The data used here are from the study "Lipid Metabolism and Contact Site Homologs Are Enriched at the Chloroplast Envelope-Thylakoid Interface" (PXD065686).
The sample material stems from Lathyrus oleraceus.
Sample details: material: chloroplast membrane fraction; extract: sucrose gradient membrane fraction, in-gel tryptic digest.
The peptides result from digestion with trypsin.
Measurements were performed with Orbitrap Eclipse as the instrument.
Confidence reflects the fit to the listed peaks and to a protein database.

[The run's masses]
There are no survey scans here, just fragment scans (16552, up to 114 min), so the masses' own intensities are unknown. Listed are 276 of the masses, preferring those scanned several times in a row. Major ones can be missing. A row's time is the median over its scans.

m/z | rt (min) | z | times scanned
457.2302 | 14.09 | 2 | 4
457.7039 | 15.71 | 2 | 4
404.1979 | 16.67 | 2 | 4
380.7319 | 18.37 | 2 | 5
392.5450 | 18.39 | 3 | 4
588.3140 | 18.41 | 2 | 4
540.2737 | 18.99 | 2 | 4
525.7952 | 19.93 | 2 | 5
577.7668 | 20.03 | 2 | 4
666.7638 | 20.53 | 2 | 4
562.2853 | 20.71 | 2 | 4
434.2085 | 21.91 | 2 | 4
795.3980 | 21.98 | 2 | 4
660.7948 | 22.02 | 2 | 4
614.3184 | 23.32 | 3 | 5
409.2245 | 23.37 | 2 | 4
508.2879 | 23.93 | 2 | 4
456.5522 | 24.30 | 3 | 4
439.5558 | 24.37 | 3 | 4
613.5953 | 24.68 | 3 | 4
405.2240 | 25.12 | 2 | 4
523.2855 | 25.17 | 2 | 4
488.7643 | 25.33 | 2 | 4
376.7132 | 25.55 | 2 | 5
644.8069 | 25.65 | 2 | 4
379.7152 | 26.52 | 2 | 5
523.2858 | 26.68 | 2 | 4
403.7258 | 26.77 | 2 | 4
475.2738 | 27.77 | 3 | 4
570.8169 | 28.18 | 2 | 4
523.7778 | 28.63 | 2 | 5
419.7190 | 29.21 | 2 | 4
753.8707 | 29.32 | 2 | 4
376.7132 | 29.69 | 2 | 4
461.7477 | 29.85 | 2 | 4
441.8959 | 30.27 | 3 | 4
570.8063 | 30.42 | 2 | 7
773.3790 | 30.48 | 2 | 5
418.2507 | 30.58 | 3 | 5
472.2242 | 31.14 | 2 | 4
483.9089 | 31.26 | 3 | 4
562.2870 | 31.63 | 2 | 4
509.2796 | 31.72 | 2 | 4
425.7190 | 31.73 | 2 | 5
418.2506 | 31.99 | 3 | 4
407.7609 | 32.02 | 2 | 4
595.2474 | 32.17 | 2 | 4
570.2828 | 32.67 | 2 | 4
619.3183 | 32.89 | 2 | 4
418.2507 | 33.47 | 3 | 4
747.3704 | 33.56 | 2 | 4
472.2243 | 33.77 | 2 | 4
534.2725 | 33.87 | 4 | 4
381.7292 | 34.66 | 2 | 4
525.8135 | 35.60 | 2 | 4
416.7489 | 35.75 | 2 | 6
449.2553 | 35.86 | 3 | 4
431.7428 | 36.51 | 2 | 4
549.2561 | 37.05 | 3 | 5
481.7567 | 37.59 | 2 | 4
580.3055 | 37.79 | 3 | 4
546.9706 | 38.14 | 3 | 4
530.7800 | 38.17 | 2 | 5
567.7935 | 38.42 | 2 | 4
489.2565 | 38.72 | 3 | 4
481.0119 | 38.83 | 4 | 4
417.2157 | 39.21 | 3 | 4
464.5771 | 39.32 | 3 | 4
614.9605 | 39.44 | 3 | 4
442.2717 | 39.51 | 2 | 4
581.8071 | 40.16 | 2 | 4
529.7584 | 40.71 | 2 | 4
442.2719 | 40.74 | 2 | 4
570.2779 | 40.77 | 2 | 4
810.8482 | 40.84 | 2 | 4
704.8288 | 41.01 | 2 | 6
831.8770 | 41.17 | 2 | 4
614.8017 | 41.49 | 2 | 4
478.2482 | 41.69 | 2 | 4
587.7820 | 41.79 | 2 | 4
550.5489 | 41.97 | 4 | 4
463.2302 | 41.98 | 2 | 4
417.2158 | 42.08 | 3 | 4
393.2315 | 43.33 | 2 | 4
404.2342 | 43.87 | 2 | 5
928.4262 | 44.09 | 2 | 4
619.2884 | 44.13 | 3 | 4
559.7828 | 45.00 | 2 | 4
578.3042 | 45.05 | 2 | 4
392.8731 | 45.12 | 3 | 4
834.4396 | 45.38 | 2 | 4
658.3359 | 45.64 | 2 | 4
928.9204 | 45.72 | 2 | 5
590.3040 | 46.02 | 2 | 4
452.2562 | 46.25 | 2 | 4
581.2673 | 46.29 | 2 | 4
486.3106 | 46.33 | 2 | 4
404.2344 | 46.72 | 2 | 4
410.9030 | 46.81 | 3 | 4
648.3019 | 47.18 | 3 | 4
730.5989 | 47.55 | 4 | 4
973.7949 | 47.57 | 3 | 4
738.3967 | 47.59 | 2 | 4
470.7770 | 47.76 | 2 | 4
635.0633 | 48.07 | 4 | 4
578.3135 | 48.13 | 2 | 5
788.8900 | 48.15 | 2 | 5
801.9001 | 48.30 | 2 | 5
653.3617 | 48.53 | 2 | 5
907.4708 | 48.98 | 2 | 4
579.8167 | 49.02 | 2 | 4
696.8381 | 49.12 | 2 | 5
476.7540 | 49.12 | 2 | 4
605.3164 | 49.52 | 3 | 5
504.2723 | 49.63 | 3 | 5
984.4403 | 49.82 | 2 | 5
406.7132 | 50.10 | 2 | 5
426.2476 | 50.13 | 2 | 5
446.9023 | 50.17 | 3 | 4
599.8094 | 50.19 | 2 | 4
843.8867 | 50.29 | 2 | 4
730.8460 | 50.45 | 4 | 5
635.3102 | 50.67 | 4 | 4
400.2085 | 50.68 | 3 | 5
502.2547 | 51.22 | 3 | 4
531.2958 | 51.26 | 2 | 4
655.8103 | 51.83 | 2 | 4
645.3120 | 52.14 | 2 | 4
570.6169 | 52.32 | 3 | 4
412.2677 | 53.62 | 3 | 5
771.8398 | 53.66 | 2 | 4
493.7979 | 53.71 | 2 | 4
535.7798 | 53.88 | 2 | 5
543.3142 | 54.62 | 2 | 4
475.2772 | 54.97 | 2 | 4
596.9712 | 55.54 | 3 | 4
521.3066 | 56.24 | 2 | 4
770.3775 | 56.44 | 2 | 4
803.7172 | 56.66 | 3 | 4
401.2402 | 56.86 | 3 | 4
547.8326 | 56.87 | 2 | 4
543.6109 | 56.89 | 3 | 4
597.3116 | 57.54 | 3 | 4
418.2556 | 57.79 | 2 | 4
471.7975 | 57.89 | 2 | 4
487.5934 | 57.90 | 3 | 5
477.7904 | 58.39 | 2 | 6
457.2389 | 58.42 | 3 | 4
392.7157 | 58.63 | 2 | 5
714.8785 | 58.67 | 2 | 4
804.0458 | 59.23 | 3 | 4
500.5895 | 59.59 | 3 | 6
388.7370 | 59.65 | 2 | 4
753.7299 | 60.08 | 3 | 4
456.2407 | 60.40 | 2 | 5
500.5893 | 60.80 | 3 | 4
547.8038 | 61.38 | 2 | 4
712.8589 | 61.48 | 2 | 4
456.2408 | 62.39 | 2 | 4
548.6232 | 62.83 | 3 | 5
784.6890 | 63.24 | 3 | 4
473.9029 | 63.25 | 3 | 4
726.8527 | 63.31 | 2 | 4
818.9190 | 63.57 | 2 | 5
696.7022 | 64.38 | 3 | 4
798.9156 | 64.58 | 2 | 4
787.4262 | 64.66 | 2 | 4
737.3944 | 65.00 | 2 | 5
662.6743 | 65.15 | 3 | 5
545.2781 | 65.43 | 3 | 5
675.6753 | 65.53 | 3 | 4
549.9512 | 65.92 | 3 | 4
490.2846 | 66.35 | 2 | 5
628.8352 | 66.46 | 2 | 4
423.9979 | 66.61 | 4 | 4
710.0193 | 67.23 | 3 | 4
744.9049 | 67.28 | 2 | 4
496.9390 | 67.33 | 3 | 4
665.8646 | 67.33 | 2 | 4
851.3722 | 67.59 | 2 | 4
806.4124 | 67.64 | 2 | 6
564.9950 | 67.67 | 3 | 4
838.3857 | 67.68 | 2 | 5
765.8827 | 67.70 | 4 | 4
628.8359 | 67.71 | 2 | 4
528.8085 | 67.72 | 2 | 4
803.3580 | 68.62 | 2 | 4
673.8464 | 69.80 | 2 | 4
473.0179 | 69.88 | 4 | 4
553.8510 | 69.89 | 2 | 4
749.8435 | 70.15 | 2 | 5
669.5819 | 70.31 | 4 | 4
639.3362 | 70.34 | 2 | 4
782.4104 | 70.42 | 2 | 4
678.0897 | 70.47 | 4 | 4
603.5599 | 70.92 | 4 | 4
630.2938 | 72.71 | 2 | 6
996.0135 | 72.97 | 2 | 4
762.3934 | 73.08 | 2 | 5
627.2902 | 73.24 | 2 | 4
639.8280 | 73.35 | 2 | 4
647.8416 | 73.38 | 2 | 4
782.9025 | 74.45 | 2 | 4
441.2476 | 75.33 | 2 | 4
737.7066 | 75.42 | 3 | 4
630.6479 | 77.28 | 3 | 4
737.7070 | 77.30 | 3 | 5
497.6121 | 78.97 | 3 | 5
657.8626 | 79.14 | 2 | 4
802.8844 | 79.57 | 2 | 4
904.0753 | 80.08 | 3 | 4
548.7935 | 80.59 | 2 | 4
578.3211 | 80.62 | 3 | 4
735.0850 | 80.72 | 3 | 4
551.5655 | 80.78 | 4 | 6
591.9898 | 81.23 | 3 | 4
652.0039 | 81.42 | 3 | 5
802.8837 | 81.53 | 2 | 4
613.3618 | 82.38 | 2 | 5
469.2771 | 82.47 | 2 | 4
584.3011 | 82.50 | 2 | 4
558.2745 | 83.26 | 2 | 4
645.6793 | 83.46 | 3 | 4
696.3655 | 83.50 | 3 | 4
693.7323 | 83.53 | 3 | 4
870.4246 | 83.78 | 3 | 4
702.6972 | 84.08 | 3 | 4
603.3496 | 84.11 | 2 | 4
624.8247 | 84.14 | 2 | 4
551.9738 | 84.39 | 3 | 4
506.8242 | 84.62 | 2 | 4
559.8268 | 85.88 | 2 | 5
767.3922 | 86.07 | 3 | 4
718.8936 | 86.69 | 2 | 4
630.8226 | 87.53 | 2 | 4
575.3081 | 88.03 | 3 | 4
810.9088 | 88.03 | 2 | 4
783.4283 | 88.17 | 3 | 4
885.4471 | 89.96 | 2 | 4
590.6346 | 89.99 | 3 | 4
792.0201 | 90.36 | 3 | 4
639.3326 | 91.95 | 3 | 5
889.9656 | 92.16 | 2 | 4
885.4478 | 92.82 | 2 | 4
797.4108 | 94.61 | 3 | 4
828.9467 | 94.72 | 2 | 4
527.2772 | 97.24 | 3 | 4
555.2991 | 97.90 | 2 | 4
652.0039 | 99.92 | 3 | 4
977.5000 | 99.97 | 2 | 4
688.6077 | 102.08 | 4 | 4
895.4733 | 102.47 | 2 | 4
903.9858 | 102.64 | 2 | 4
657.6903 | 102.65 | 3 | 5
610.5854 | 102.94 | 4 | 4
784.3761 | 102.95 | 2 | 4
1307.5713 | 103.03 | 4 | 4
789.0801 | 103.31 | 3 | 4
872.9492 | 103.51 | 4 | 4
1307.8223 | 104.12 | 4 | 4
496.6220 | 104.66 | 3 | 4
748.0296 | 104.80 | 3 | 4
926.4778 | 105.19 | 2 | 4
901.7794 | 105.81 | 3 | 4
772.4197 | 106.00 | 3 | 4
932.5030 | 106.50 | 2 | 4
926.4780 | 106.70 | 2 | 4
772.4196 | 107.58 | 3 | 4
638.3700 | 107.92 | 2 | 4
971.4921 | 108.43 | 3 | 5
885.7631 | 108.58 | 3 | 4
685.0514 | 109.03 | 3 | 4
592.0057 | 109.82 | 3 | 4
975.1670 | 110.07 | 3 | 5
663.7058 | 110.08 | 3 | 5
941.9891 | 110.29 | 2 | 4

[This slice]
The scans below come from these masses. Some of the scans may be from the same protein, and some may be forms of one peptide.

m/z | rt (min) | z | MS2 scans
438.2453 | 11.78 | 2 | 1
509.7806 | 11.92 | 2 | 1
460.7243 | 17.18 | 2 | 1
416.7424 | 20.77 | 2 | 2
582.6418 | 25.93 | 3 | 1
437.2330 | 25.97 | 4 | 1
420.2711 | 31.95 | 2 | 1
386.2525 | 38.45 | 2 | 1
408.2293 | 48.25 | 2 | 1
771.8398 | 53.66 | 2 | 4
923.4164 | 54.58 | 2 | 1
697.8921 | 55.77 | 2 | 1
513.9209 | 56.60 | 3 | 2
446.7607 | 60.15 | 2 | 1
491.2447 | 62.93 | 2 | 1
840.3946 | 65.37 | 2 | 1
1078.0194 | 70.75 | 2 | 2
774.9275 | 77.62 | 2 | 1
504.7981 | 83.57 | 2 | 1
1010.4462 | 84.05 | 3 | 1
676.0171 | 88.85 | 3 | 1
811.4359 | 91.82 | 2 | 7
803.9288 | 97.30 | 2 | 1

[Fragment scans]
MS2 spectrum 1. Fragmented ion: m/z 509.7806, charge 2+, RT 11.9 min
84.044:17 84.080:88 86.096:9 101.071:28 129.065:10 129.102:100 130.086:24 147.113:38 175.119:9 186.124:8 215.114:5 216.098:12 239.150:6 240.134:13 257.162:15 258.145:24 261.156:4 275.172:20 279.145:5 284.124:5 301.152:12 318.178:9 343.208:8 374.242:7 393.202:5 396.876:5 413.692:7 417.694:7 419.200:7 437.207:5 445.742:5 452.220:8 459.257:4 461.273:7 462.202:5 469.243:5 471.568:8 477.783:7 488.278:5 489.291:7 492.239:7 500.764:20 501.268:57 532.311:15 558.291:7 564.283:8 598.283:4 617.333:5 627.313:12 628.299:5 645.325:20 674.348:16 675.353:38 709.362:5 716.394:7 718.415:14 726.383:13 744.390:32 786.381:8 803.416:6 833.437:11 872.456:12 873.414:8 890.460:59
Fragment assignments:
147.113: y1 +K
275.172: y2 +Q
374.242: y3 +V
461.273: y4 +S
532.311: y5 +A
718.415: y7 +SV
833.437: y8 +D
890.460: y9 +G
186.124: b2 +KG
301.152: b3 +D
558.291: b6 +SVA
645.325: b7 +S
744.390: b8 +V
872.456: b9 +Q
129.102: y1-H2O
130.086: y1-NH3
257.162: y2-H2O
258.145: y2-NH3
284.124: b3-NH3
469.243: b5-H2O
627.313: b7-H2O
628.299: b7-NH3
726.383: b8-H2O
716.394: a8
501.268: precursor-NH3^2+
84.044: imm. Q-NH3
84.080: imm. K-NH3
101.071: imm. Q
Possible identities:
* KGDSVASVQK 99%

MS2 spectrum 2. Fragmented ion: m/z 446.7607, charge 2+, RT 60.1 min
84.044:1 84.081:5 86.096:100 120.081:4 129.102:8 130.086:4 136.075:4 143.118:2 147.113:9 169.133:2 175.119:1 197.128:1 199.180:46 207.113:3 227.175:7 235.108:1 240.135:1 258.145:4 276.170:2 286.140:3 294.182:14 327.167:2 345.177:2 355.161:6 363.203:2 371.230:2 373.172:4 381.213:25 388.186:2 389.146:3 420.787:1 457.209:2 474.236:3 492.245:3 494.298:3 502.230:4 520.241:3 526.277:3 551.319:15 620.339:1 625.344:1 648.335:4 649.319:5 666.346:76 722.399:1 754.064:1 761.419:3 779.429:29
Fragment assignments:
147.113: y1 +K
666.346: y5
779.429: y6 +I
227.175: b2 +LI
129.102: y1-H2O
130.086: y1-NH3
371.230: y3-H2O
648.335: y5-H2O
649.319: y5-NH3
761.419: y6-H2O
381.213: y6-H2O^2+
199.180: a2
520.241: int(IYNE)
84.044: imm. E-H2O
84.081: imm. K-NH3
86.096: imm. L/I
136.075: imm. Y
Possible identities:
* LIYNELK 40%

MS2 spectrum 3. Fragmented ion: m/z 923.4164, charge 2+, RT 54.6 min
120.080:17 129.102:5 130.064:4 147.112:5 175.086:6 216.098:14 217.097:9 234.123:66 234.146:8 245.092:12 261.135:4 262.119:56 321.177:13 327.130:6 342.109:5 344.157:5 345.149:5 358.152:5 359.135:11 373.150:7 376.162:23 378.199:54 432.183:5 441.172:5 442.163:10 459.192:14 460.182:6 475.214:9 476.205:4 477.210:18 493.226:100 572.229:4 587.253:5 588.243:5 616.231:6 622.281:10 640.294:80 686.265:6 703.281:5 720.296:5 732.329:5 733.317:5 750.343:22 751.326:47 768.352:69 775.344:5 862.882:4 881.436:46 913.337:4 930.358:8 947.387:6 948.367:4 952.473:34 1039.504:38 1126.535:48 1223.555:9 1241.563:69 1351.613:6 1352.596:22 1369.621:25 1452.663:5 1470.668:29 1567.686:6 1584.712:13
Fragment assignments:
147.112: y1 +K
234.146: y2 +S
321.177: y3 +S
378.199: y4 +G
493.226: y5 +N[Deamidated]
640.294: y6 +F
768.352: y7 +Q
881.436: y8 +I
952.473: y9 +A
1039.504: y10 +S
1126.535: y11 +S
1241.563: y12 +D
1369.621: y13 +Q
1470.668: y14 +T
1584.712: y15 +N
262.119: b2 +NF
376.162: b3 +N
477.210: b4 +T
720.296: b6 +QD
129.102: y1-H2O
475.214: y5-H2O
622.281: y6-H2O
750.343: y7-H2O
751.326: y7-NH3
1223.555: y12-H2O
1351.613: y13-H2O
1352.596: y13-NH3
1452.663: y14-H2O
1567.686: y15-NH3
245.092: b2-NH3
358.152: b3-H2O
359.135: b3-NH3
460.182: b4-NH3
587.253: b5-H2O
588.243: b5-NH3
947.387: b9-H2O
948.367: b9-NH3
234.123: a2
216.098: int(NT)
344.157: int(NTQ)
120.080: imm. F
Possible identities:
* NFNTQDSSAIQFN[Deamidated]GSSK 99%

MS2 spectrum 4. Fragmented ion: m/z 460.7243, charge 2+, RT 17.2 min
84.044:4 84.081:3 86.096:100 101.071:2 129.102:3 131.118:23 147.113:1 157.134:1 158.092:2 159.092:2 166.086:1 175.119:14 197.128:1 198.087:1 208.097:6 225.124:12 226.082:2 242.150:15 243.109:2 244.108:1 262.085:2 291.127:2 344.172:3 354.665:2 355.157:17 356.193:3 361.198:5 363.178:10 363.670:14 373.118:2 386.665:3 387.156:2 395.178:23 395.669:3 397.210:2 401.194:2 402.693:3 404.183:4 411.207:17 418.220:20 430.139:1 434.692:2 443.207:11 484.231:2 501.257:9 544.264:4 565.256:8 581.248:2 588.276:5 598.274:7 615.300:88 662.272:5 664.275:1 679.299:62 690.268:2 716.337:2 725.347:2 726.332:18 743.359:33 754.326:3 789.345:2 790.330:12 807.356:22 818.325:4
Fragment assignments:
175.119: y1 +R
361.198: y2 +W
418.220: y3 +G
565.256: y4 +M[Oxidation]
679.299: y5 +N
807.356: y6 +Q
404.183: y6^2+
242.150: b2 +IQ
356.193: b3 +N
158.092: y1-NH3
344.172: y2-NH3
401.194: y3-NH3
501.257: y4-CH4SO
615.300: y5-CH4SO
662.272: y5-NH3
743.359: y6-CH4SO
790.330: y6-NH3
395.669: y6-NH3^2+
225.124: b2-NH3
243.109: int(QN)
244.108: int(GW)
262.085: int(NM[Oxidation])
84.044: imm. Q-NH3
86.096: imm. L/I
101.071: imm. Q
159.092: imm. W
Possible identities:
* IQNM[Oxidation]GWR 99%

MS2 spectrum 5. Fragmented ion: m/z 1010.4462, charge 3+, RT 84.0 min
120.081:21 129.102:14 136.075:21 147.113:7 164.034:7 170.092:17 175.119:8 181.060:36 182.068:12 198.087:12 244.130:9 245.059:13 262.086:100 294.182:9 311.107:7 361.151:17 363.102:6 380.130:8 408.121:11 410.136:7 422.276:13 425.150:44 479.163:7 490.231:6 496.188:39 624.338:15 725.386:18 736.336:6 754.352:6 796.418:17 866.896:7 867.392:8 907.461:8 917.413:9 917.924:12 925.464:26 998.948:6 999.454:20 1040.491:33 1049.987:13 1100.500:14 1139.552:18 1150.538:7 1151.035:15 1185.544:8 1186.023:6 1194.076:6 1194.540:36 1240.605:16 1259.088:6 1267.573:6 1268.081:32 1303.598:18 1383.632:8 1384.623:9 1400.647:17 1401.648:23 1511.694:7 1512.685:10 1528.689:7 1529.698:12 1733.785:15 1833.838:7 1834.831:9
Fragment assignments:
147.113: y1 +K
294.182: y2 +F
422.276: y3 +K
624.338: y5 +SD
725.386: y6 +T
796.418: y7 +A
925.464: y8 +E
1040.491: y9 +D
1139.552: y10 +V
1240.605: y11 +T
1400.647: y12 +C[Carbamidomethyl]
1528.689: y13 +Q
866.896: y15^2+ +GF
1833.838: y16 +T
917.413: y16^2+
998.948: y17^2+ +Y
1150.538: y20^2+ +TTT
1267.573: y22^2+ +FS
1384.623: y24^2+ +YA
262.086: b2 +NM[Oxidation]
425.150: b3 +Y
496.188: b4 +A
129.102: y1-H2O
907.461: y8-H2O
198.087: b2-CH4SO
245.059: b2-NH3
361.151: b3-CH4SO
408.121: b3-NH3
479.163: b4-NH3
244.130: int(DK)
311.107: int(M[Oxidation]Y)
120.081: imm. F
136.075: imm. Y
867.392: y15^2+ 13C
1151.035: y20^2+ 13C
1401.648: y12 13C
1529.698: y13 13C
1834.831: y16 13C
Possible identities:
* NM[Oxidation]YAFSTTTYTGFQC[Carbamidomethyl]TVDEATSDKFK 99%

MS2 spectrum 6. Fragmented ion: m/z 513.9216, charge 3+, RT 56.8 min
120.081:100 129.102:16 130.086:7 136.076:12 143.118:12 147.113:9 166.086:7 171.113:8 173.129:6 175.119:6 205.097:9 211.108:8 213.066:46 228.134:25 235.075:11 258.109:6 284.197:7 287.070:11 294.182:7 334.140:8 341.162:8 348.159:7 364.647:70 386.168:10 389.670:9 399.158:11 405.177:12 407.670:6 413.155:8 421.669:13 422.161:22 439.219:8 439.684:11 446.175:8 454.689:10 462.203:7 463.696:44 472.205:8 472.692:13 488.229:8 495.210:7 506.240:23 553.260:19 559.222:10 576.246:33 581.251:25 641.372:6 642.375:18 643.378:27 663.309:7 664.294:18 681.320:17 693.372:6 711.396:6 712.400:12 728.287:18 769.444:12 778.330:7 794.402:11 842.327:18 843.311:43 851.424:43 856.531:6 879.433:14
Fragment assignments:
147.113: y1 +K
439.219: y3 +YE
553.260: y4 +N
681.320: y5 +Q
341.162: y5^2+
794.402: y6 +L
851.424: y7 +G
235.075: b2 +SM[Oxidation]
348.159: b3 +L
462.203: b4 +N
576.246: b5 +N
129.102: y1-H2O
130.086: y1-NH3
211.108: y3-H2O^2+
663.309: y5-H2O
664.294: y5-NH3
559.222: b5-NH3
284.197: int(LGL)
136.076: imm. Y
Possible identities:
* SM[Oxidation]LNNLGLQNYEK 99%

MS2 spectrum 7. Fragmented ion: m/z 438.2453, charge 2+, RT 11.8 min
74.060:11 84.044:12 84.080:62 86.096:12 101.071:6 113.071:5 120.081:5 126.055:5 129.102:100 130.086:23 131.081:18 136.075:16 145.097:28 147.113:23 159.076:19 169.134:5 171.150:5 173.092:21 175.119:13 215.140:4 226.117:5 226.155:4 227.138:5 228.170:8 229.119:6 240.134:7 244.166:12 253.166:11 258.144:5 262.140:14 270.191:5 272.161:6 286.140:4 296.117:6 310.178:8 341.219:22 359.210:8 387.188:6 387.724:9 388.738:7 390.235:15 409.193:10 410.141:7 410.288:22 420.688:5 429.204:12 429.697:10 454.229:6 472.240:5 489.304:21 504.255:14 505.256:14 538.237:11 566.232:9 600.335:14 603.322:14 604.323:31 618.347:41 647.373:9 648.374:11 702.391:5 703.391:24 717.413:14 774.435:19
Fragment assignments:
147.113: y1 +K
262.140: y2 +D
390.235: y3 +K
489.304: y4 +V
618.347: y5 +E
717.413: y6 +V
359.210: y6^2+
774.435: y7 +G
387.724: y7^2+
159.076: b2 +TG
258.144: b3 +V
387.188: b4 +E
129.102: y1-H2O
130.086: y1-NH3
600.335: y5-H2O
240.134: b3-H2O
74.060: a1
131.081: a2
286.140: int(GVE)
472.240: int(EVKD)
84.044: imm. E-H2O
84.080: imm. K-NH3
Possible identities:
* TGVEVKDK 99%

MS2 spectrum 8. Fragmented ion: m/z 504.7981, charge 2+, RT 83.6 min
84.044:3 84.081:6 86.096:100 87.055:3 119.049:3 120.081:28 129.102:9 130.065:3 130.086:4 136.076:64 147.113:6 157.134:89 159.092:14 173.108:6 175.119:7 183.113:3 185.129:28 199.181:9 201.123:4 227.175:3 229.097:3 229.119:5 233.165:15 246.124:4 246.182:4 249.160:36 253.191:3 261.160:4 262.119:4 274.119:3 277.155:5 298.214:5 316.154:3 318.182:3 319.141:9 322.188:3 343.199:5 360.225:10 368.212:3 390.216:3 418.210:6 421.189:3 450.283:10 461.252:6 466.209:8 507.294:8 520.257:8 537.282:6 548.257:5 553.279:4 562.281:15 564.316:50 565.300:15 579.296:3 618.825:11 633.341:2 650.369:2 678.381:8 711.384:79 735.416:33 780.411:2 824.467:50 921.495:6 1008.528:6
Fragment assignments:
147.113: y1 +K
246.182: y2 +V
360.225: y3 +N
507.294: y4 +F
564.316: y5 +G
711.384: y6 +F
824.467: y7 +I
185.129: b2 +AI
298.214: b3 +I
129.102: y1-H2O
130.086: y1-NH3
343.199: y3-NH3
157.134: a2
199.181: int(II-CO)
227.175: int(II)
233.165: int(IF-CO)
261.160: int(IF)
262.119: int(FN)
318.182: int(IFG)
319.141: int(GFN)
418.210: int(GFNV)
466.209: int(FGFN)
84.081: imm. K-NH3
86.096: imm. L/I
87.055: imm. N
120.081: imm. F
Possible identities:
* AIIFGFNVK 99%

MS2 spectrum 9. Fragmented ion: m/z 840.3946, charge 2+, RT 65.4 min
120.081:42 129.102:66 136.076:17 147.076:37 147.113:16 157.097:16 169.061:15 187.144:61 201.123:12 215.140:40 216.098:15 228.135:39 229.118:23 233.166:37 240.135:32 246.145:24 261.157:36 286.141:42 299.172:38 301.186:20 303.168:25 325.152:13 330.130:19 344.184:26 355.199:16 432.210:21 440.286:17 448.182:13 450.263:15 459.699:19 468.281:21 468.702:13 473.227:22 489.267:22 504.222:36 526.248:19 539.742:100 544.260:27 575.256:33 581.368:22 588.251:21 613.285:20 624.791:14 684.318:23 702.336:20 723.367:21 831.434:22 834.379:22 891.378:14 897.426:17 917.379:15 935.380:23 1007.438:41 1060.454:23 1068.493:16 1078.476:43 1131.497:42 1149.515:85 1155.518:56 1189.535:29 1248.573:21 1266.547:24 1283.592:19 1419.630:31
Fragment assignments:
147.076: y2 +GA
246.145: y3 +V
303.168: y4 +G
432.210: y5 +E
215.140: b2 +TL
344.184: b3 +E
473.227: b4 +E
544.260: b5 +A
702.336: b7 +SA
1007.438: b10 +SM[Oxidation]A
1078.476: b11 +A
1149.515: b12 +A
1248.573: b13 +V
228.135: y3-H2O
1189.535: y14-H2O
526.248: b5-H2O
613.285: b6-H2O
684.318: b7-H2O
1060.454: b11-H2O
1131.497: b12-H2O
187.144: a2
286.141: int(VEG)
330.130: int(EEA)
Possible identities:
* TLEEASASM[Oxidation]AAAVEGVGA 99%

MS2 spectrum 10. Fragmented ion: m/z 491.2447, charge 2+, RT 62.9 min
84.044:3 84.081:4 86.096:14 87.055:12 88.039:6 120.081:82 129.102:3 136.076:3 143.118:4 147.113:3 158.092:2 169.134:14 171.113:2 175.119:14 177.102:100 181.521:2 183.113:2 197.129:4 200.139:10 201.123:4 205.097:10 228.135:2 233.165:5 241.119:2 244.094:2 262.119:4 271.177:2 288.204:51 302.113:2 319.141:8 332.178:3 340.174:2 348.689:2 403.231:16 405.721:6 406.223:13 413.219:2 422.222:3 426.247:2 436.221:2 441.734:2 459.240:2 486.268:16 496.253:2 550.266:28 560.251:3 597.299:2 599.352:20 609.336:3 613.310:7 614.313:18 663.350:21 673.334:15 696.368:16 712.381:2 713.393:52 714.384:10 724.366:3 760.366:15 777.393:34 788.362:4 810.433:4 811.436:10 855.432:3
Fragment assignments:
175.119: y1 +R
288.204: y2 +L
403.231: y3 +D
550.266: y4 +M[Oxidation]
663.350: y5 +L
332.178: y5^2+
777.393: y6 +N
205.097: b2 +GF
319.141: b3 +N
158.092: y1-NH3
271.177: y2-NH3
486.268: y4-CH4SO
599.352: y5-CH4SO
713.393: y6-CH4SO
760.366: y6-NH3
302.113: b3-NH3
177.102: a2
200.139: int(NL-CO)
228.135: int(NL)
262.119: int(FN)
86.096: imm. L/I
87.055: imm. N
88.039: imm. D
120.081: imm. F
Possible identities:
* GFNLM[Oxidation]DLR 99%

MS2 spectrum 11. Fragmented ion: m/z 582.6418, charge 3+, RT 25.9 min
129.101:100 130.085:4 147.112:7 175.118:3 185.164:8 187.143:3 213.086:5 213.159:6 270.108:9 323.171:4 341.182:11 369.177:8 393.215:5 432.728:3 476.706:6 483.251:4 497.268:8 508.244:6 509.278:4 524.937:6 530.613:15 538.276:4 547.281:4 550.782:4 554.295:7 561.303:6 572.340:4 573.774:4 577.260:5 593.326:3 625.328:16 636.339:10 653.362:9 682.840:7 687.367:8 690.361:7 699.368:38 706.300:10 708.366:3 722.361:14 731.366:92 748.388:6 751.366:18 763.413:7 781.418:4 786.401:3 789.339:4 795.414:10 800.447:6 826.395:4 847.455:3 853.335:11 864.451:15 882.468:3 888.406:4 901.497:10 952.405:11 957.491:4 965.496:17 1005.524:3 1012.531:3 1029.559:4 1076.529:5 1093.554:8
Fragment assignments:
147.112: y1 +K
393.215: y3 +M[Oxidation]V
508.244: y4 +D
636.339: y5 +K
751.366: y6 +D
864.451: y7 +L
432.728: y7^2+
965.496: y8 +T
483.251: y8^2+
1093.554: y9 +Q
547.281: y9^2+
625.328: y11^2+ +GV
682.840: y12^2+ +D
731.366: y13^2+ +P
795.414: y14^2+ +K
530.613: y14^3+
497.268: b5
554.295: b6 +G
653.362: b7 +V
781.418: b8 +Q
882.468: b9 +T
130.085: y1-NH3
572.340: y5-CH4SO
687.367: y6-CH4SO
800.447: y7-CH4SO
901.497: y8-CH4SO
1029.559: y9-CH4SO
1076.529: y9-NH3
538.276: y9-H2O^2+
593.326: y11-CH4SO^2+
699.368: y13-CH4SO^2+
722.361: y13-H2O^2+
786.401: y14-H2O^2+
763.413: b8-H2O
129.101: a2
213.086: int(PD)
270.108: int(PDG)
341.182: int(KPD)
369.177: int(PDGV)
Possible identities:
* GVKPDGVQTLDKDM[Oxidation]VK 99%

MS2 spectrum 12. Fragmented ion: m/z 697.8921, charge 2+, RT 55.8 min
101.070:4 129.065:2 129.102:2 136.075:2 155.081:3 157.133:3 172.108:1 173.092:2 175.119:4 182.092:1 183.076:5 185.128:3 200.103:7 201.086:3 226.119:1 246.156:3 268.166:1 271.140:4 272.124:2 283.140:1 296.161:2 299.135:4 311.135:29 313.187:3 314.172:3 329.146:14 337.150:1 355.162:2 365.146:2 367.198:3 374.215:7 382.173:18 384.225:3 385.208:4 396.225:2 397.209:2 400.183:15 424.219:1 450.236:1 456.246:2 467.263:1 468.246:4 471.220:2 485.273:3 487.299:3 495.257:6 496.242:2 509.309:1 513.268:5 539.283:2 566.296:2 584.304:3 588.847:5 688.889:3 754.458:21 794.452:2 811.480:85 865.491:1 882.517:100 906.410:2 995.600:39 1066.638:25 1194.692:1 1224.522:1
Fragment assignments:
175.119: y1 +R
246.156: y2 +A
374.215: y3 +Q
487.299: y4 +I
754.458: y7 +GPL
811.480: y8 +G
882.517: y9 +A
995.600: y10 +L
1066.638: y11 +A
1194.692: y12 +Q
201.086: b2 +Q[Deamidated]A
329.146: b3 +Q
400.183: b4 +A
513.268: b5 +L
584.304: b6 +A
794.452: y8-NH3
865.491: y9-NH3
183.076: b2-H2O
311.135: b3-H2O
382.173: b4-H2O
495.257: b5-H2O
496.242: b5-NH3
566.296: b6-H2O
173.092: a2
485.273: a5
688.889: precursor-H2O^2+
129.065: int(AG)
155.081: int(GP)
157.133: int(AL-CO)
172.108: int(AQ-CO)
185.128: int(AL)
200.103: int(AQ)
268.166: int(GPL)
271.140: int(AQA)
283.140: int(AGGP)
313.187: int(QAL)
384.225: int(AQAL)
101.070: imm. Q
Possible identities:
* Q[Deamidated]AQALAGGPLIQAR 90%
* QAQ[Deamidated]ALAGGPLIQAR 5%

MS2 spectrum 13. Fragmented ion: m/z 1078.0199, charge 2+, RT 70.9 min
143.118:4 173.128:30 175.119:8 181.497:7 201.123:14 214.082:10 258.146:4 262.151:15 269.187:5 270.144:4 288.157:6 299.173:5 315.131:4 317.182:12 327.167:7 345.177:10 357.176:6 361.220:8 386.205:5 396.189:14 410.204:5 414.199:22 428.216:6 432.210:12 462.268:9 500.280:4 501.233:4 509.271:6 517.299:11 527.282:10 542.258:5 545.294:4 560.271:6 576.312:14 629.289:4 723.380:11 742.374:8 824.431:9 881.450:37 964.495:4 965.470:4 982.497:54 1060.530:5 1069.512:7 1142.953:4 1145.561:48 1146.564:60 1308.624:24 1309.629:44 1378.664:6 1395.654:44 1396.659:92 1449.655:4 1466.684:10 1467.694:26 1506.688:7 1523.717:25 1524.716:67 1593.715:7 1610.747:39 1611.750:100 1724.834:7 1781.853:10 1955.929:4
Fragment assignments:
175.119: y1 +R
262.151: y2 +S
361.220: y3 +V
462.268: y4 +T
576.312: y5 +N
723.380: y6 +F
824.431: y7 +T
881.450: y8 +G
982.497: y9 +T
1145.561: y10 +Y
1308.624: y11 +Y
1395.654: y12 +S
1466.684: y13 +A
1523.717: y14 +G
1610.747: y15 +S
201.123: b2 +TV
288.157: b3 +S
432.210: b5 +SG
545.294: b6 +I
964.495: y9-H2O
965.470: y9-NH3
1449.655: y13-NH3
1506.688: y14-NH3
1593.715: y15-NH3
270.144: b3-H2O
357.176: b4-H2O
414.199: b5-H2O
527.282: b6-H2O
742.374: b9-H2O
173.128: a2
517.299: a6
1069.512: precursor-NH3^2+
258.146: int(SGI)
345.177: int(SSGI)
1146.564: y10 13C
Possible identities:
* TVSSGISGASYYTGTFNTVSR 99%

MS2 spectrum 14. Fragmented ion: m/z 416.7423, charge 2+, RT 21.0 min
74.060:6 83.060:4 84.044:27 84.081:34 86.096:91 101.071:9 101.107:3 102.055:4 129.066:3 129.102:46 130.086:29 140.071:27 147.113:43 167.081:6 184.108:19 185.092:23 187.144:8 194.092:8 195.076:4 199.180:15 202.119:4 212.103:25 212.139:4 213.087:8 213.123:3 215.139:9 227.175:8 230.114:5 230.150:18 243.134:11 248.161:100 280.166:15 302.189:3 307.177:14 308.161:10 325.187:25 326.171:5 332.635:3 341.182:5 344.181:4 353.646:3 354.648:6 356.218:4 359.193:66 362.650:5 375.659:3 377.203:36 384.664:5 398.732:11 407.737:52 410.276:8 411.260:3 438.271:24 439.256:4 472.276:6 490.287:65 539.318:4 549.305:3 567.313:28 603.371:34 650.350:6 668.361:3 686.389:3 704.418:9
Fragment assignments:
147.113: y1 +K
248.161: y2 +T
377.203: y3 +E
490.287: y4 +L
603.371: y5 +L
302.189: y5^2+
704.418: y6 +T
230.114: b2 +QT
129.102: y1-H2O
130.086: y1-NH3
230.150: y2-H2O
359.193: y3-H2O
472.276: y4-H2O
212.103: b2-H2O
213.087: b2-NH3
325.187: b3-H2O
326.171: b3-NH3
438.271: b4-H2O
439.256: b4-NH3
567.313: b5-H2O
668.361: b6-H2O
101.071: a1
202.119: a2
407.737: precursor-H2O^2+
187.144: int(TL-CO)
199.180: int(LL-CO)
215.139: int(TL)
227.175: int(LL)
243.134: int(LE)
344.181: int(LET)
356.218: int(LLE)
74.060: imm. T
84.044: imm. E-H2O
84.081: imm. K-NH3
86.096: imm. L/I
101.107: imm. K
102.055: imm. E
Possible identities:
* QTLLETK 99%

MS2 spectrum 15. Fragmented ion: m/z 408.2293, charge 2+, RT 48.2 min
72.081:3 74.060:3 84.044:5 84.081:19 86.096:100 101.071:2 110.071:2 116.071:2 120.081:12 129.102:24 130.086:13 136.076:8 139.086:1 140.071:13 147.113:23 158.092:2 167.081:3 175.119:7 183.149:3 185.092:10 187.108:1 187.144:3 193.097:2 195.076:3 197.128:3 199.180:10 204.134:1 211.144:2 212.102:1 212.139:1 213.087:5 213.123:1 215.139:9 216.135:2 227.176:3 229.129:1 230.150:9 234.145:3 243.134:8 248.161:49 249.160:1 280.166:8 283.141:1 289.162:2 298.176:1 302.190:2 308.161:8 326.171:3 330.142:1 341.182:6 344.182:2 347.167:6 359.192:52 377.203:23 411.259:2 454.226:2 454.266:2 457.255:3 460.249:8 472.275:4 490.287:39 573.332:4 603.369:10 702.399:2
Relative to scan 14, this peptide measures about 17.03 Da lighter. The peaks in common include scan 14's y1, y2, y3, y4, y5 and y5^2+. Moved by the same mass: scan 14's b2 to 213.087.
Fragment assignments:
147.113: y1 +K
248.161: y2 +T
377.203: y3 +E
490.287: y4 +L
603.369: y5 +L
302.190: y5^2+
213.087: b2 +[Gln->pyro-Glu]-QT
326.171: b3 +L
129.102: y1-H2O
130.086: y1-NH3
230.150: y2-H2O
359.192: y3-H2O
472.275: y4-H2O
195.076: b2-H2O
308.161: b3-H2O
84.044: a1
185.092: a2
298.176: a3
187.144: int(TL-CO)
197.128: int(TL-H2O)
199.180: int(LL-CO)
215.139: int(TL)
227.176: int(LL)
243.134: int(LE)
344.182: int(LET)
74.060: imm. T
84.081: imm. K-NH3
86.096: imm. L/I
101.071: imm. Q
Possible identities:
* [Gln->pyro-Glu]-QTLLETK 99%

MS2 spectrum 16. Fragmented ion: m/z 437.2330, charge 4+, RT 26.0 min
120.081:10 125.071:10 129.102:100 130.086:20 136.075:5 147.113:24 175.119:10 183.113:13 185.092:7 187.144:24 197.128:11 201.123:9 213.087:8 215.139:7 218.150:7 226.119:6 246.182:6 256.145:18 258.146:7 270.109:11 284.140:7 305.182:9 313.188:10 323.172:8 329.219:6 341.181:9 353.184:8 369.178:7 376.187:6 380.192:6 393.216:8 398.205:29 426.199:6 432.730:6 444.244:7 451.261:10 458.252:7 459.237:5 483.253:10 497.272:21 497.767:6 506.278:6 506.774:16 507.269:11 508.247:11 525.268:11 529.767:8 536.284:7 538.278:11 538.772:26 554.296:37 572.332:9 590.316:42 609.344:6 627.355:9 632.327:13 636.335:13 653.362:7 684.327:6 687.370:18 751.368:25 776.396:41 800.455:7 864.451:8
The same neutral mass as scan 11, at another charge and at about the same time. Shared peaks include that scan's y1, y3, y4, y5, y6, y7, y7^2+ and y8^2+.
Fragment assignments:
147.113: y1 +K
246.182: y2 +V
393.216: y3 +M[Oxidation]
508.247: y4 +D
636.335: y5 +K
751.368: y6 +D
376.187: y6^2+
864.451: y7 +L
432.730: y7^2+
483.253: y8^2+ +T
497.272: b5
554.296: b6 +G
653.362: b7 +V
130.086: y1-NH3
329.219: y3-CH4SO
444.244: y4-CH4SO
687.370: y6-CH4SO
800.455: y7-CH4SO
538.278: y9-H2O^2+
538.772: y9-NH3^2+
183.113: b4-NH3^2+
536.284: b6-H2O
129.102: a2
185.092: int(PD-CO)
187.144: int(TL-CO)
197.128: int(TL-H2O)
213.087: int(PD)
215.139: int(TL)
270.109: int(PDG)
341.181: int(KPD)
369.178: int(PDGV)
398.205: int(KPDG)
Possible identities:
* GVKPDGVQTLDKDM[Oxidation]VK 99%

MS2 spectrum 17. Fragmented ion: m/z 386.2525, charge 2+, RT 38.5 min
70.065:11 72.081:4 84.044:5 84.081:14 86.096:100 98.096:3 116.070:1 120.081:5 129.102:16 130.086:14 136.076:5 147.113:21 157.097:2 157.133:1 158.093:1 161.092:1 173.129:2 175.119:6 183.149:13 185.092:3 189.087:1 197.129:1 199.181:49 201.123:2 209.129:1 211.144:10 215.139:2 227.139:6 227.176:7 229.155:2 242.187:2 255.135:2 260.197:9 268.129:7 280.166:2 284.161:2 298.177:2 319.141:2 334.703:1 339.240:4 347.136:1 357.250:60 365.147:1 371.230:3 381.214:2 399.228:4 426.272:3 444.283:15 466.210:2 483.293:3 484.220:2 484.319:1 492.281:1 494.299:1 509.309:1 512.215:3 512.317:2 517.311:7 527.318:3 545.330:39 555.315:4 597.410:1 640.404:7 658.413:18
Fragment assignments:
147.113: y1 +K
260.197: y2 +L
357.250: y3 +P
444.283: y4 +S
545.330: y5 +T
658.413: y6 +L
227.176: b2 +LL
129.102: y1-H2O
130.086: y1-NH3
242.187: y2-H2O
339.240: y3-H2O
426.272: y4-H2O
527.318: y5-H2O
640.404: y6-H2O
494.299: b5-H2O
199.181: a2
157.097: int(SP-CO)
161.092: int(TS-CO)
183.149: int(PL-CO)
185.092: int(SP)
189.087: int(TS)
197.129: int(LT-H2O)
211.144: int(PL)
215.139: int(LT)
280.166: int(SPL-H2O)
298.177: int(SPL)
70.065: imm. P
84.081: imm. K-NH3
86.096: imm. L/I
Possible identities:
* LLTSPLK 99%

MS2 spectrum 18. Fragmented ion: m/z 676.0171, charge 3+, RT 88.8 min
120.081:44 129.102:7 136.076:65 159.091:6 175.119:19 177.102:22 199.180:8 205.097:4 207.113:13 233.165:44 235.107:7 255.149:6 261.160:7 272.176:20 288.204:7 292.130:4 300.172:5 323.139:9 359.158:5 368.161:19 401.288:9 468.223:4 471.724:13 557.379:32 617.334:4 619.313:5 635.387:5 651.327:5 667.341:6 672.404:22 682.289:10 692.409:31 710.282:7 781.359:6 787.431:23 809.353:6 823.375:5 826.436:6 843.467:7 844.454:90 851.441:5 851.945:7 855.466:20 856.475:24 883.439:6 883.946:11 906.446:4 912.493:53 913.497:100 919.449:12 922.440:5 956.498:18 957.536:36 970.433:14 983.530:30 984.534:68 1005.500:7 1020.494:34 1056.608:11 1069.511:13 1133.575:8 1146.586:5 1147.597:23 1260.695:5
Fragment assignments:
175.119: y1 +R
288.204: y2 +L
401.288: y3 +L
557.379: y5 +GV
672.404: y6 +D
787.431: y7 +N[Deamidated]
844.454: y8 +G
957.536: y9 +L
1056.608: y10 +V
1260.695: y12 +GF
883.439: y16^2+
261.160: b2 +FI
619.313: b5 +DDK
970.433: b8 +M[Oxidation]GF
1069.511: b9 +V
826.436: y8-H2O
851.441: y16-CH4SO^2+
1005.500: b9-CH4SO
233.165: a2
359.158: int(DDK)
120.081: imm. F
851.945: y16-CH4SO^2+ 13C
883.946: y16^2+ 13C
Possible identities:
* FIDDKM[Oxidation]GFVLGN[Deamidated]DGVLLR 99%

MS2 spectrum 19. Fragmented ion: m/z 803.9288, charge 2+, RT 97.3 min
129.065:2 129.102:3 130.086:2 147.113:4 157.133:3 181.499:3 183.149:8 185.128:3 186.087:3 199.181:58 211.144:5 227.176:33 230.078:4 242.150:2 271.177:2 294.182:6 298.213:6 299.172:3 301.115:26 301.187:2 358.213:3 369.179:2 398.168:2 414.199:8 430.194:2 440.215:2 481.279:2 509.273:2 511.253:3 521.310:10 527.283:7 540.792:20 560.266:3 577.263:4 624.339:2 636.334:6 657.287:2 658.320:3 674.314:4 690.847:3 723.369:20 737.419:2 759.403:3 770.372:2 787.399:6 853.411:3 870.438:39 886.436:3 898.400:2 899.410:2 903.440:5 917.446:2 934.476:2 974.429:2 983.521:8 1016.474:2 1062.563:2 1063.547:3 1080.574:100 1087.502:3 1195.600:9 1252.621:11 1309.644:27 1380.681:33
Fragment assignments:
147.113: y1 +K
294.182: y2 +F
521.310: y4 +NL
636.334: y5 +D
723.369: y6 +S
870.438: y7 +F
983.521: y8 +I
1080.574: y9 +P
540.792: y9^2+
1195.600: y10 +D
1252.621: y11 +G
1309.644: y12 +G
1380.681: y13 +A
690.847: y13^2+
227.176: b2 +LL
298.213: b3 +A
527.283: b6 +GGD
624.339: b7 +P
737.419: b8 +I
129.102: y1-H2O
130.086: y1-NH3
853.411: y7-NH3
1062.563: y9-H2O
1063.547: y9-NH3
509.273: b6-H2O
199.181: a2
129.065: int(AG)
157.133: int(LA-CO)
183.149: int(PI-CO)
185.128: int(LA)
186.087: int(AGG)
211.144: int(PI)
230.078: int(DN)
242.150: int(LAG)
299.172: int(LAGG)
301.115: int(AGGD)
358.213: int(PIF)
430.194: int(SDNL)
674.314: int(PIFSDN)
Possible identities:
* LLAGGDPIFSDNLFK 99%

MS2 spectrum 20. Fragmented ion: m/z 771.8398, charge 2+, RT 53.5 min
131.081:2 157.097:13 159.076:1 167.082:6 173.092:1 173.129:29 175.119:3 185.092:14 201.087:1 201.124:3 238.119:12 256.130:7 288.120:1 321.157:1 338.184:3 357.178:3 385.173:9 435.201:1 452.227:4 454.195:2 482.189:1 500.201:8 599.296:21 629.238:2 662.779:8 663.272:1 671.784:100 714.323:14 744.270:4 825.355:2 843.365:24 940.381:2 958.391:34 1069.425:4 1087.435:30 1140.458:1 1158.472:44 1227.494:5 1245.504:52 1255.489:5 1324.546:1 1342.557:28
Fragment assignments:
175.119: y1 +R
338.184: y2 +Y
452.227: y3 +N
599.296: y4 +F
714.323: y5 +D
843.365: y6 +E
958.391: y7 +D
1087.435: y8 +E
1158.472: y9 +A
1245.504: y10 +S
1342.557: y11 +P
671.784: y11^2+
201.124: b2 +SI
321.157: y2-NH3
435.201: y3-NH3
825.355: y6-H2O
940.381: y7-H2O
1069.425: y8-H2O
1140.458: y9-H2O
1227.494: y10-H2O
1324.546: y11-H2O
662.779: y11-H2O^2+
663.272: y11-NH3^2+
173.129: a2
131.081: int(SA-CO)
157.097: int(PS-CO)
159.076: int(SA)
167.082: int(PS-H2O)
173.092: int(AE-CO)
185.092: int(PS)
201.087: int(AE)
238.119: int(PSA-H2O)
256.130: int(PSA)
288.120: int(SAE)
385.173: int(PSAE)
500.201: int(PSAED)
629.238: int(PSAEDE)
Possible identities:
* SIPSAEDEDFNYR 99%

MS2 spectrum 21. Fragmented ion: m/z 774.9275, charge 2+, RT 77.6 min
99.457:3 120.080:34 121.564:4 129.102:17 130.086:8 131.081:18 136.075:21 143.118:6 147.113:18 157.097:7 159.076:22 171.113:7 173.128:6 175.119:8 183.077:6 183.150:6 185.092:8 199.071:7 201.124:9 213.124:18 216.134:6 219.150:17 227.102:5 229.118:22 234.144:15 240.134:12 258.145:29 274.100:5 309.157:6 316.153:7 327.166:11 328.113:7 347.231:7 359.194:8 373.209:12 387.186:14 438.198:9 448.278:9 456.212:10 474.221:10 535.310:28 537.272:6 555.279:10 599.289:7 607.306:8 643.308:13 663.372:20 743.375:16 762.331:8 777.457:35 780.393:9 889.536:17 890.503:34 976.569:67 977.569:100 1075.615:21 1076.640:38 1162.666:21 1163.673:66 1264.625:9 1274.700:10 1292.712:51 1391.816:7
Fragment assignments:
147.113: y1 +K
234.144: y2 +S
347.231: y3 +L
448.278: y4 +T
535.310: y5 +S
663.372: y6 +Q
889.536: y8 +LL
976.569: y9 +S
1162.666: y11 +SV
159.076: b2 +SA
258.145: b3 +V
387.186: b4 +E
474.221: b5 +S
129.102: y1-H2O
130.086: y1-NH3
216.134: y2-H2O
1274.700: y12-NH3
240.134: b3-H2O
456.212: b5-H2O
555.279: b6-H2O
131.081: a2
359.194: a4
316.153: int(VES)
Possible identities:
* SAVESVSLLQSTLSK 99%

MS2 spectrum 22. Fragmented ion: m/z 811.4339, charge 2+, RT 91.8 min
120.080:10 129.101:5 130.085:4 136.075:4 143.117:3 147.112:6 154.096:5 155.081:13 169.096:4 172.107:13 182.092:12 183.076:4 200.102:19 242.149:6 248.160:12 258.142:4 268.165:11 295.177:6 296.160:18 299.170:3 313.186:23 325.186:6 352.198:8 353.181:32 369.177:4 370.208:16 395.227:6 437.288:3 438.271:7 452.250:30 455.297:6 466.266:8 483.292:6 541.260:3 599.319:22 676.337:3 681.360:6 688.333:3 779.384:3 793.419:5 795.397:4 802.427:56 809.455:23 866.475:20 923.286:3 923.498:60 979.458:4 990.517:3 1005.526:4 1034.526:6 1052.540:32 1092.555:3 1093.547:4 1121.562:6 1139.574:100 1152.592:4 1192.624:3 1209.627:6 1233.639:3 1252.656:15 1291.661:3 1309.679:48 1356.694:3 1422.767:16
Fragment assignments:
147.112: y1 +K
248.160: y2 +T
395.227: y3 +F
452.250: y4 +G
599.319: y5 +F
809.455: y7 +PL
866.475: y8 +G
923.498: y9 +G
1052.540: y10 +E
1139.574: y11 +S
1252.656: y12 +L
1309.679: y13 +G
1422.767: y14 +L
200.102: b2 +QA
313.186: b3 +L
370.208: b4 +G
483.292: b5 +L
129.101: y1-H2O
130.085: y1-NH3
1034.526: y10-H2O
1121.562: y11-H2O
1291.661: y13-H2O
182.092: b2-H2O
183.076: b2-NH3
295.177: b3-H2O
296.160: b3-NH3
352.198: b4-H2O
353.181: b4-NH3
466.266: b5-NH3
681.360: b7-H2O
795.397: b9-H2O
1005.526: b11-H2O
1209.627: b13-H2O
1356.694: b14-H2O
172.107: a2
455.297: a5
802.427: precursor-H2O^2+
155.081: int(GP)
242.149: int(ALG)
258.142: int(GLS)
268.165: int(GPL)
325.186: int(GGPL)
120.080: imm. F
Possible identities:
* QALGLSEGGPLFGFTK 99%

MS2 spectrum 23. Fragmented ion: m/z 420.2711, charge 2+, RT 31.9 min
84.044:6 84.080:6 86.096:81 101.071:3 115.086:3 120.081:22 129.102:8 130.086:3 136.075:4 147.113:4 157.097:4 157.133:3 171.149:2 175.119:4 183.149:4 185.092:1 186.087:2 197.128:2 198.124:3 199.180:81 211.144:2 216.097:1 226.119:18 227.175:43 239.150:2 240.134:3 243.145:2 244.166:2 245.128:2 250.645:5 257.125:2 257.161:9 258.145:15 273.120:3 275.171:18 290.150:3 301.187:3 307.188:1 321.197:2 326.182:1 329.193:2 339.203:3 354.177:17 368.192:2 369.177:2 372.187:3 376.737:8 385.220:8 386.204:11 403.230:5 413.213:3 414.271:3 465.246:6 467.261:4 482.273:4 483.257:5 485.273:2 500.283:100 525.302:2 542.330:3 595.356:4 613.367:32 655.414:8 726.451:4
Fragment assignments:
147.113: y1 +K
275.171: y2 +Q
403.230: y3 +Q
500.283: y4 +P
250.645: y4^2+
613.367: y5 +I
307.188: y5^2+
726.451: y6 +L
227.175: b2 +LL
129.102: y1-H2O
130.086: y1-NH3
257.161: y2-H2O
258.145: y2-NH3
385.220: y3-H2O
386.204: y3-NH3
482.273: y4-H2O
483.257: y4-NH3
199.180: a2
183.149: int(IP-CO)
198.124: int(PQ-CO)
211.144: int(IP)
226.119: int(PQ)
257.125: int(QQ)
339.203: int(IPQ)
354.177: int(PQQ)
467.261: int(IPQQ)
84.044: imm. Q-NH3
84.080: imm. K-NH3
86.096: imm. L/I
101.071: imm. Q
Possible identities:
* LLIPQQK 99%

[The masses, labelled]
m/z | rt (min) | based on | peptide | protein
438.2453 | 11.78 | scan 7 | TGVEVKDK | ribose-5-phosphate isomerase (A0A9D4VLC4)
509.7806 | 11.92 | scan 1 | KGDSVASVQK | Translation initiation factor IF-2, chloroplastic (A0A9D4YJ53)
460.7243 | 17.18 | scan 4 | IQNM[Oxidation]GWR | Photosynthesis system II assembly factor Ycf48/Hcf136-like domain-containing protein (A0A9D4ZY36)
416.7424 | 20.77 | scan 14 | QTLLETK | Photosynthesis system II assembly factor Ycf48/Hcf136-like domain-containing protein (A0A9D4ZY36)
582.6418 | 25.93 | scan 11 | GVKPDGVQTLDKDM[Oxidation]VK | Translation initiation factor IF-2, chloroplastic (A0A9D4YJ53)
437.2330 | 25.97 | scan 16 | GVKPDGVQTLDKDM[Oxidation]VK | Translation initiation factor IF-2, chloroplastic (A0A9D4YJ53)
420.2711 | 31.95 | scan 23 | LLIPQQK | ycf2
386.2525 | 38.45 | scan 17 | LLTSPLK | Protein SUPPRESSOR OF QUENCHING 1 (A0A9D4XT53)
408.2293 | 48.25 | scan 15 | [Gln->pyro-Glu]-QTLLETK | Photosynthesis system II assembly factor Ycf48/Hcf136-like domain-containing protein (A0A9D4ZY36)
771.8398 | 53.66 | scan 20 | SIPSAEDEDFNYR | Photosynthesis system II assembly factor Ycf48/Hcf136-like domain-containing protein (A0A9D4ZY36)
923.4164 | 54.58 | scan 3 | NFNTQDSSAIQFN[Deamidated]GSSK | Protein TRIGALACTOSYLDIACYLGLYCEROL 3 (A0A9D4XVZ3)
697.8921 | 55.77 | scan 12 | Q[Deamidated]AQALAGGPLIQAR (site uncertain) | SAM domain-containing protein (A0A9D4WM32)
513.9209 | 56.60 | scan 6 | SM[Oxidation]LNNLGLQNYEK | SAM domain-containing protein (A0A9D4WM32)
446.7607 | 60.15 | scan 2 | LIYNELK (only a guess) | Acyl-activating enzyme 16 (A0A9D5AI35), if the peptide is right
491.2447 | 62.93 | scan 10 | GFNLM[Oxidation]DLR | ycf2
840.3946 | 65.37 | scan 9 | TLEEASASM[Oxidation]AAAVEGVGA | Translation initiation factor IF-2, chloroplastic (A0A9D4YJ53)
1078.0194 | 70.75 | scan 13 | TVSSGISGASYYTGTFNTVSR | Photosynthesis system II assembly factor Ycf48/Hcf136-like domain-containing protein (A0A9D4ZY36)
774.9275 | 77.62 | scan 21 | SAVESVSLLQSTLSK | demethylphylloquinone reductase (A0A9D4VI66)
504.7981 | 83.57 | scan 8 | AIIFGFNVK | Translation initiation factor IF-2, chloroplastic (A0A9D4YJ53)
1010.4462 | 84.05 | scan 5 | NM[Oxidation]YAFSTTTYTGFQC[Carbamidomethyl]TVDEATSDKFK | Multiple organellar RNA editing factor 9 (A0A9D5BR69)
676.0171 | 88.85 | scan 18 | FIDDKM[Oxidation]GFVLGN[Deamidated]DGVLLR | Photosynthesis system II assembly factor Ycf48/Hcf136-like domain-containing protein (A0A9D4ZY36)
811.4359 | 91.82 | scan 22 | QALGLSEGGPLFGFTK | Photosystem II 22 kDa protein, chloroplastic (A0A0N7BU01)
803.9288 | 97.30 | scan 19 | LLAGGDPIFSDNLFK | Protein SUPPRESSOR OF QUENCHING 1 (A0A9D4XT53)

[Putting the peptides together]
- Scans 1, 8, 9, 11 and 16: 4 peptides of Translation initiation factor IF-2, chloroplastic (KIW84_010146, A0A9D4YJ53). These scans cover residues 215-224, 442-457, 859-867 and 1005-1022 of its 1022 residues.
- Scans 4, 13, 14, 15, 18 and 20: 5 peptides of Photosynthesis system II assembly factor Ycf48/Hcf136-like domain-containing protein (KIW84_074030, A0A9D4ZY36). These scans cover residues 109-115, 125-137, 225-245, 282-288 and 374-391 of its 394 residues.
- Scans 6 and 12: 2 peptides of SAM domain-containing protein (KIW84_052208, A0A9D4WM32). These scans cover residues 100-113 and 204-216 of its 270 residues.
- Scans 10 and 23: 2 peptides of Protein Ycf2 (ycf2, A0A0F6NGE9). These scans cover residues 969-976 and 1348-1354 of its 1822 residues.
- Scans 17 and 19: 2 peptides of Protein SUPPRESSOR OF QUENCHING 1 (KIW84_030628, A0A9D4XT53). These scans cover residues 645-651 and 859-873 of its 1139 residues.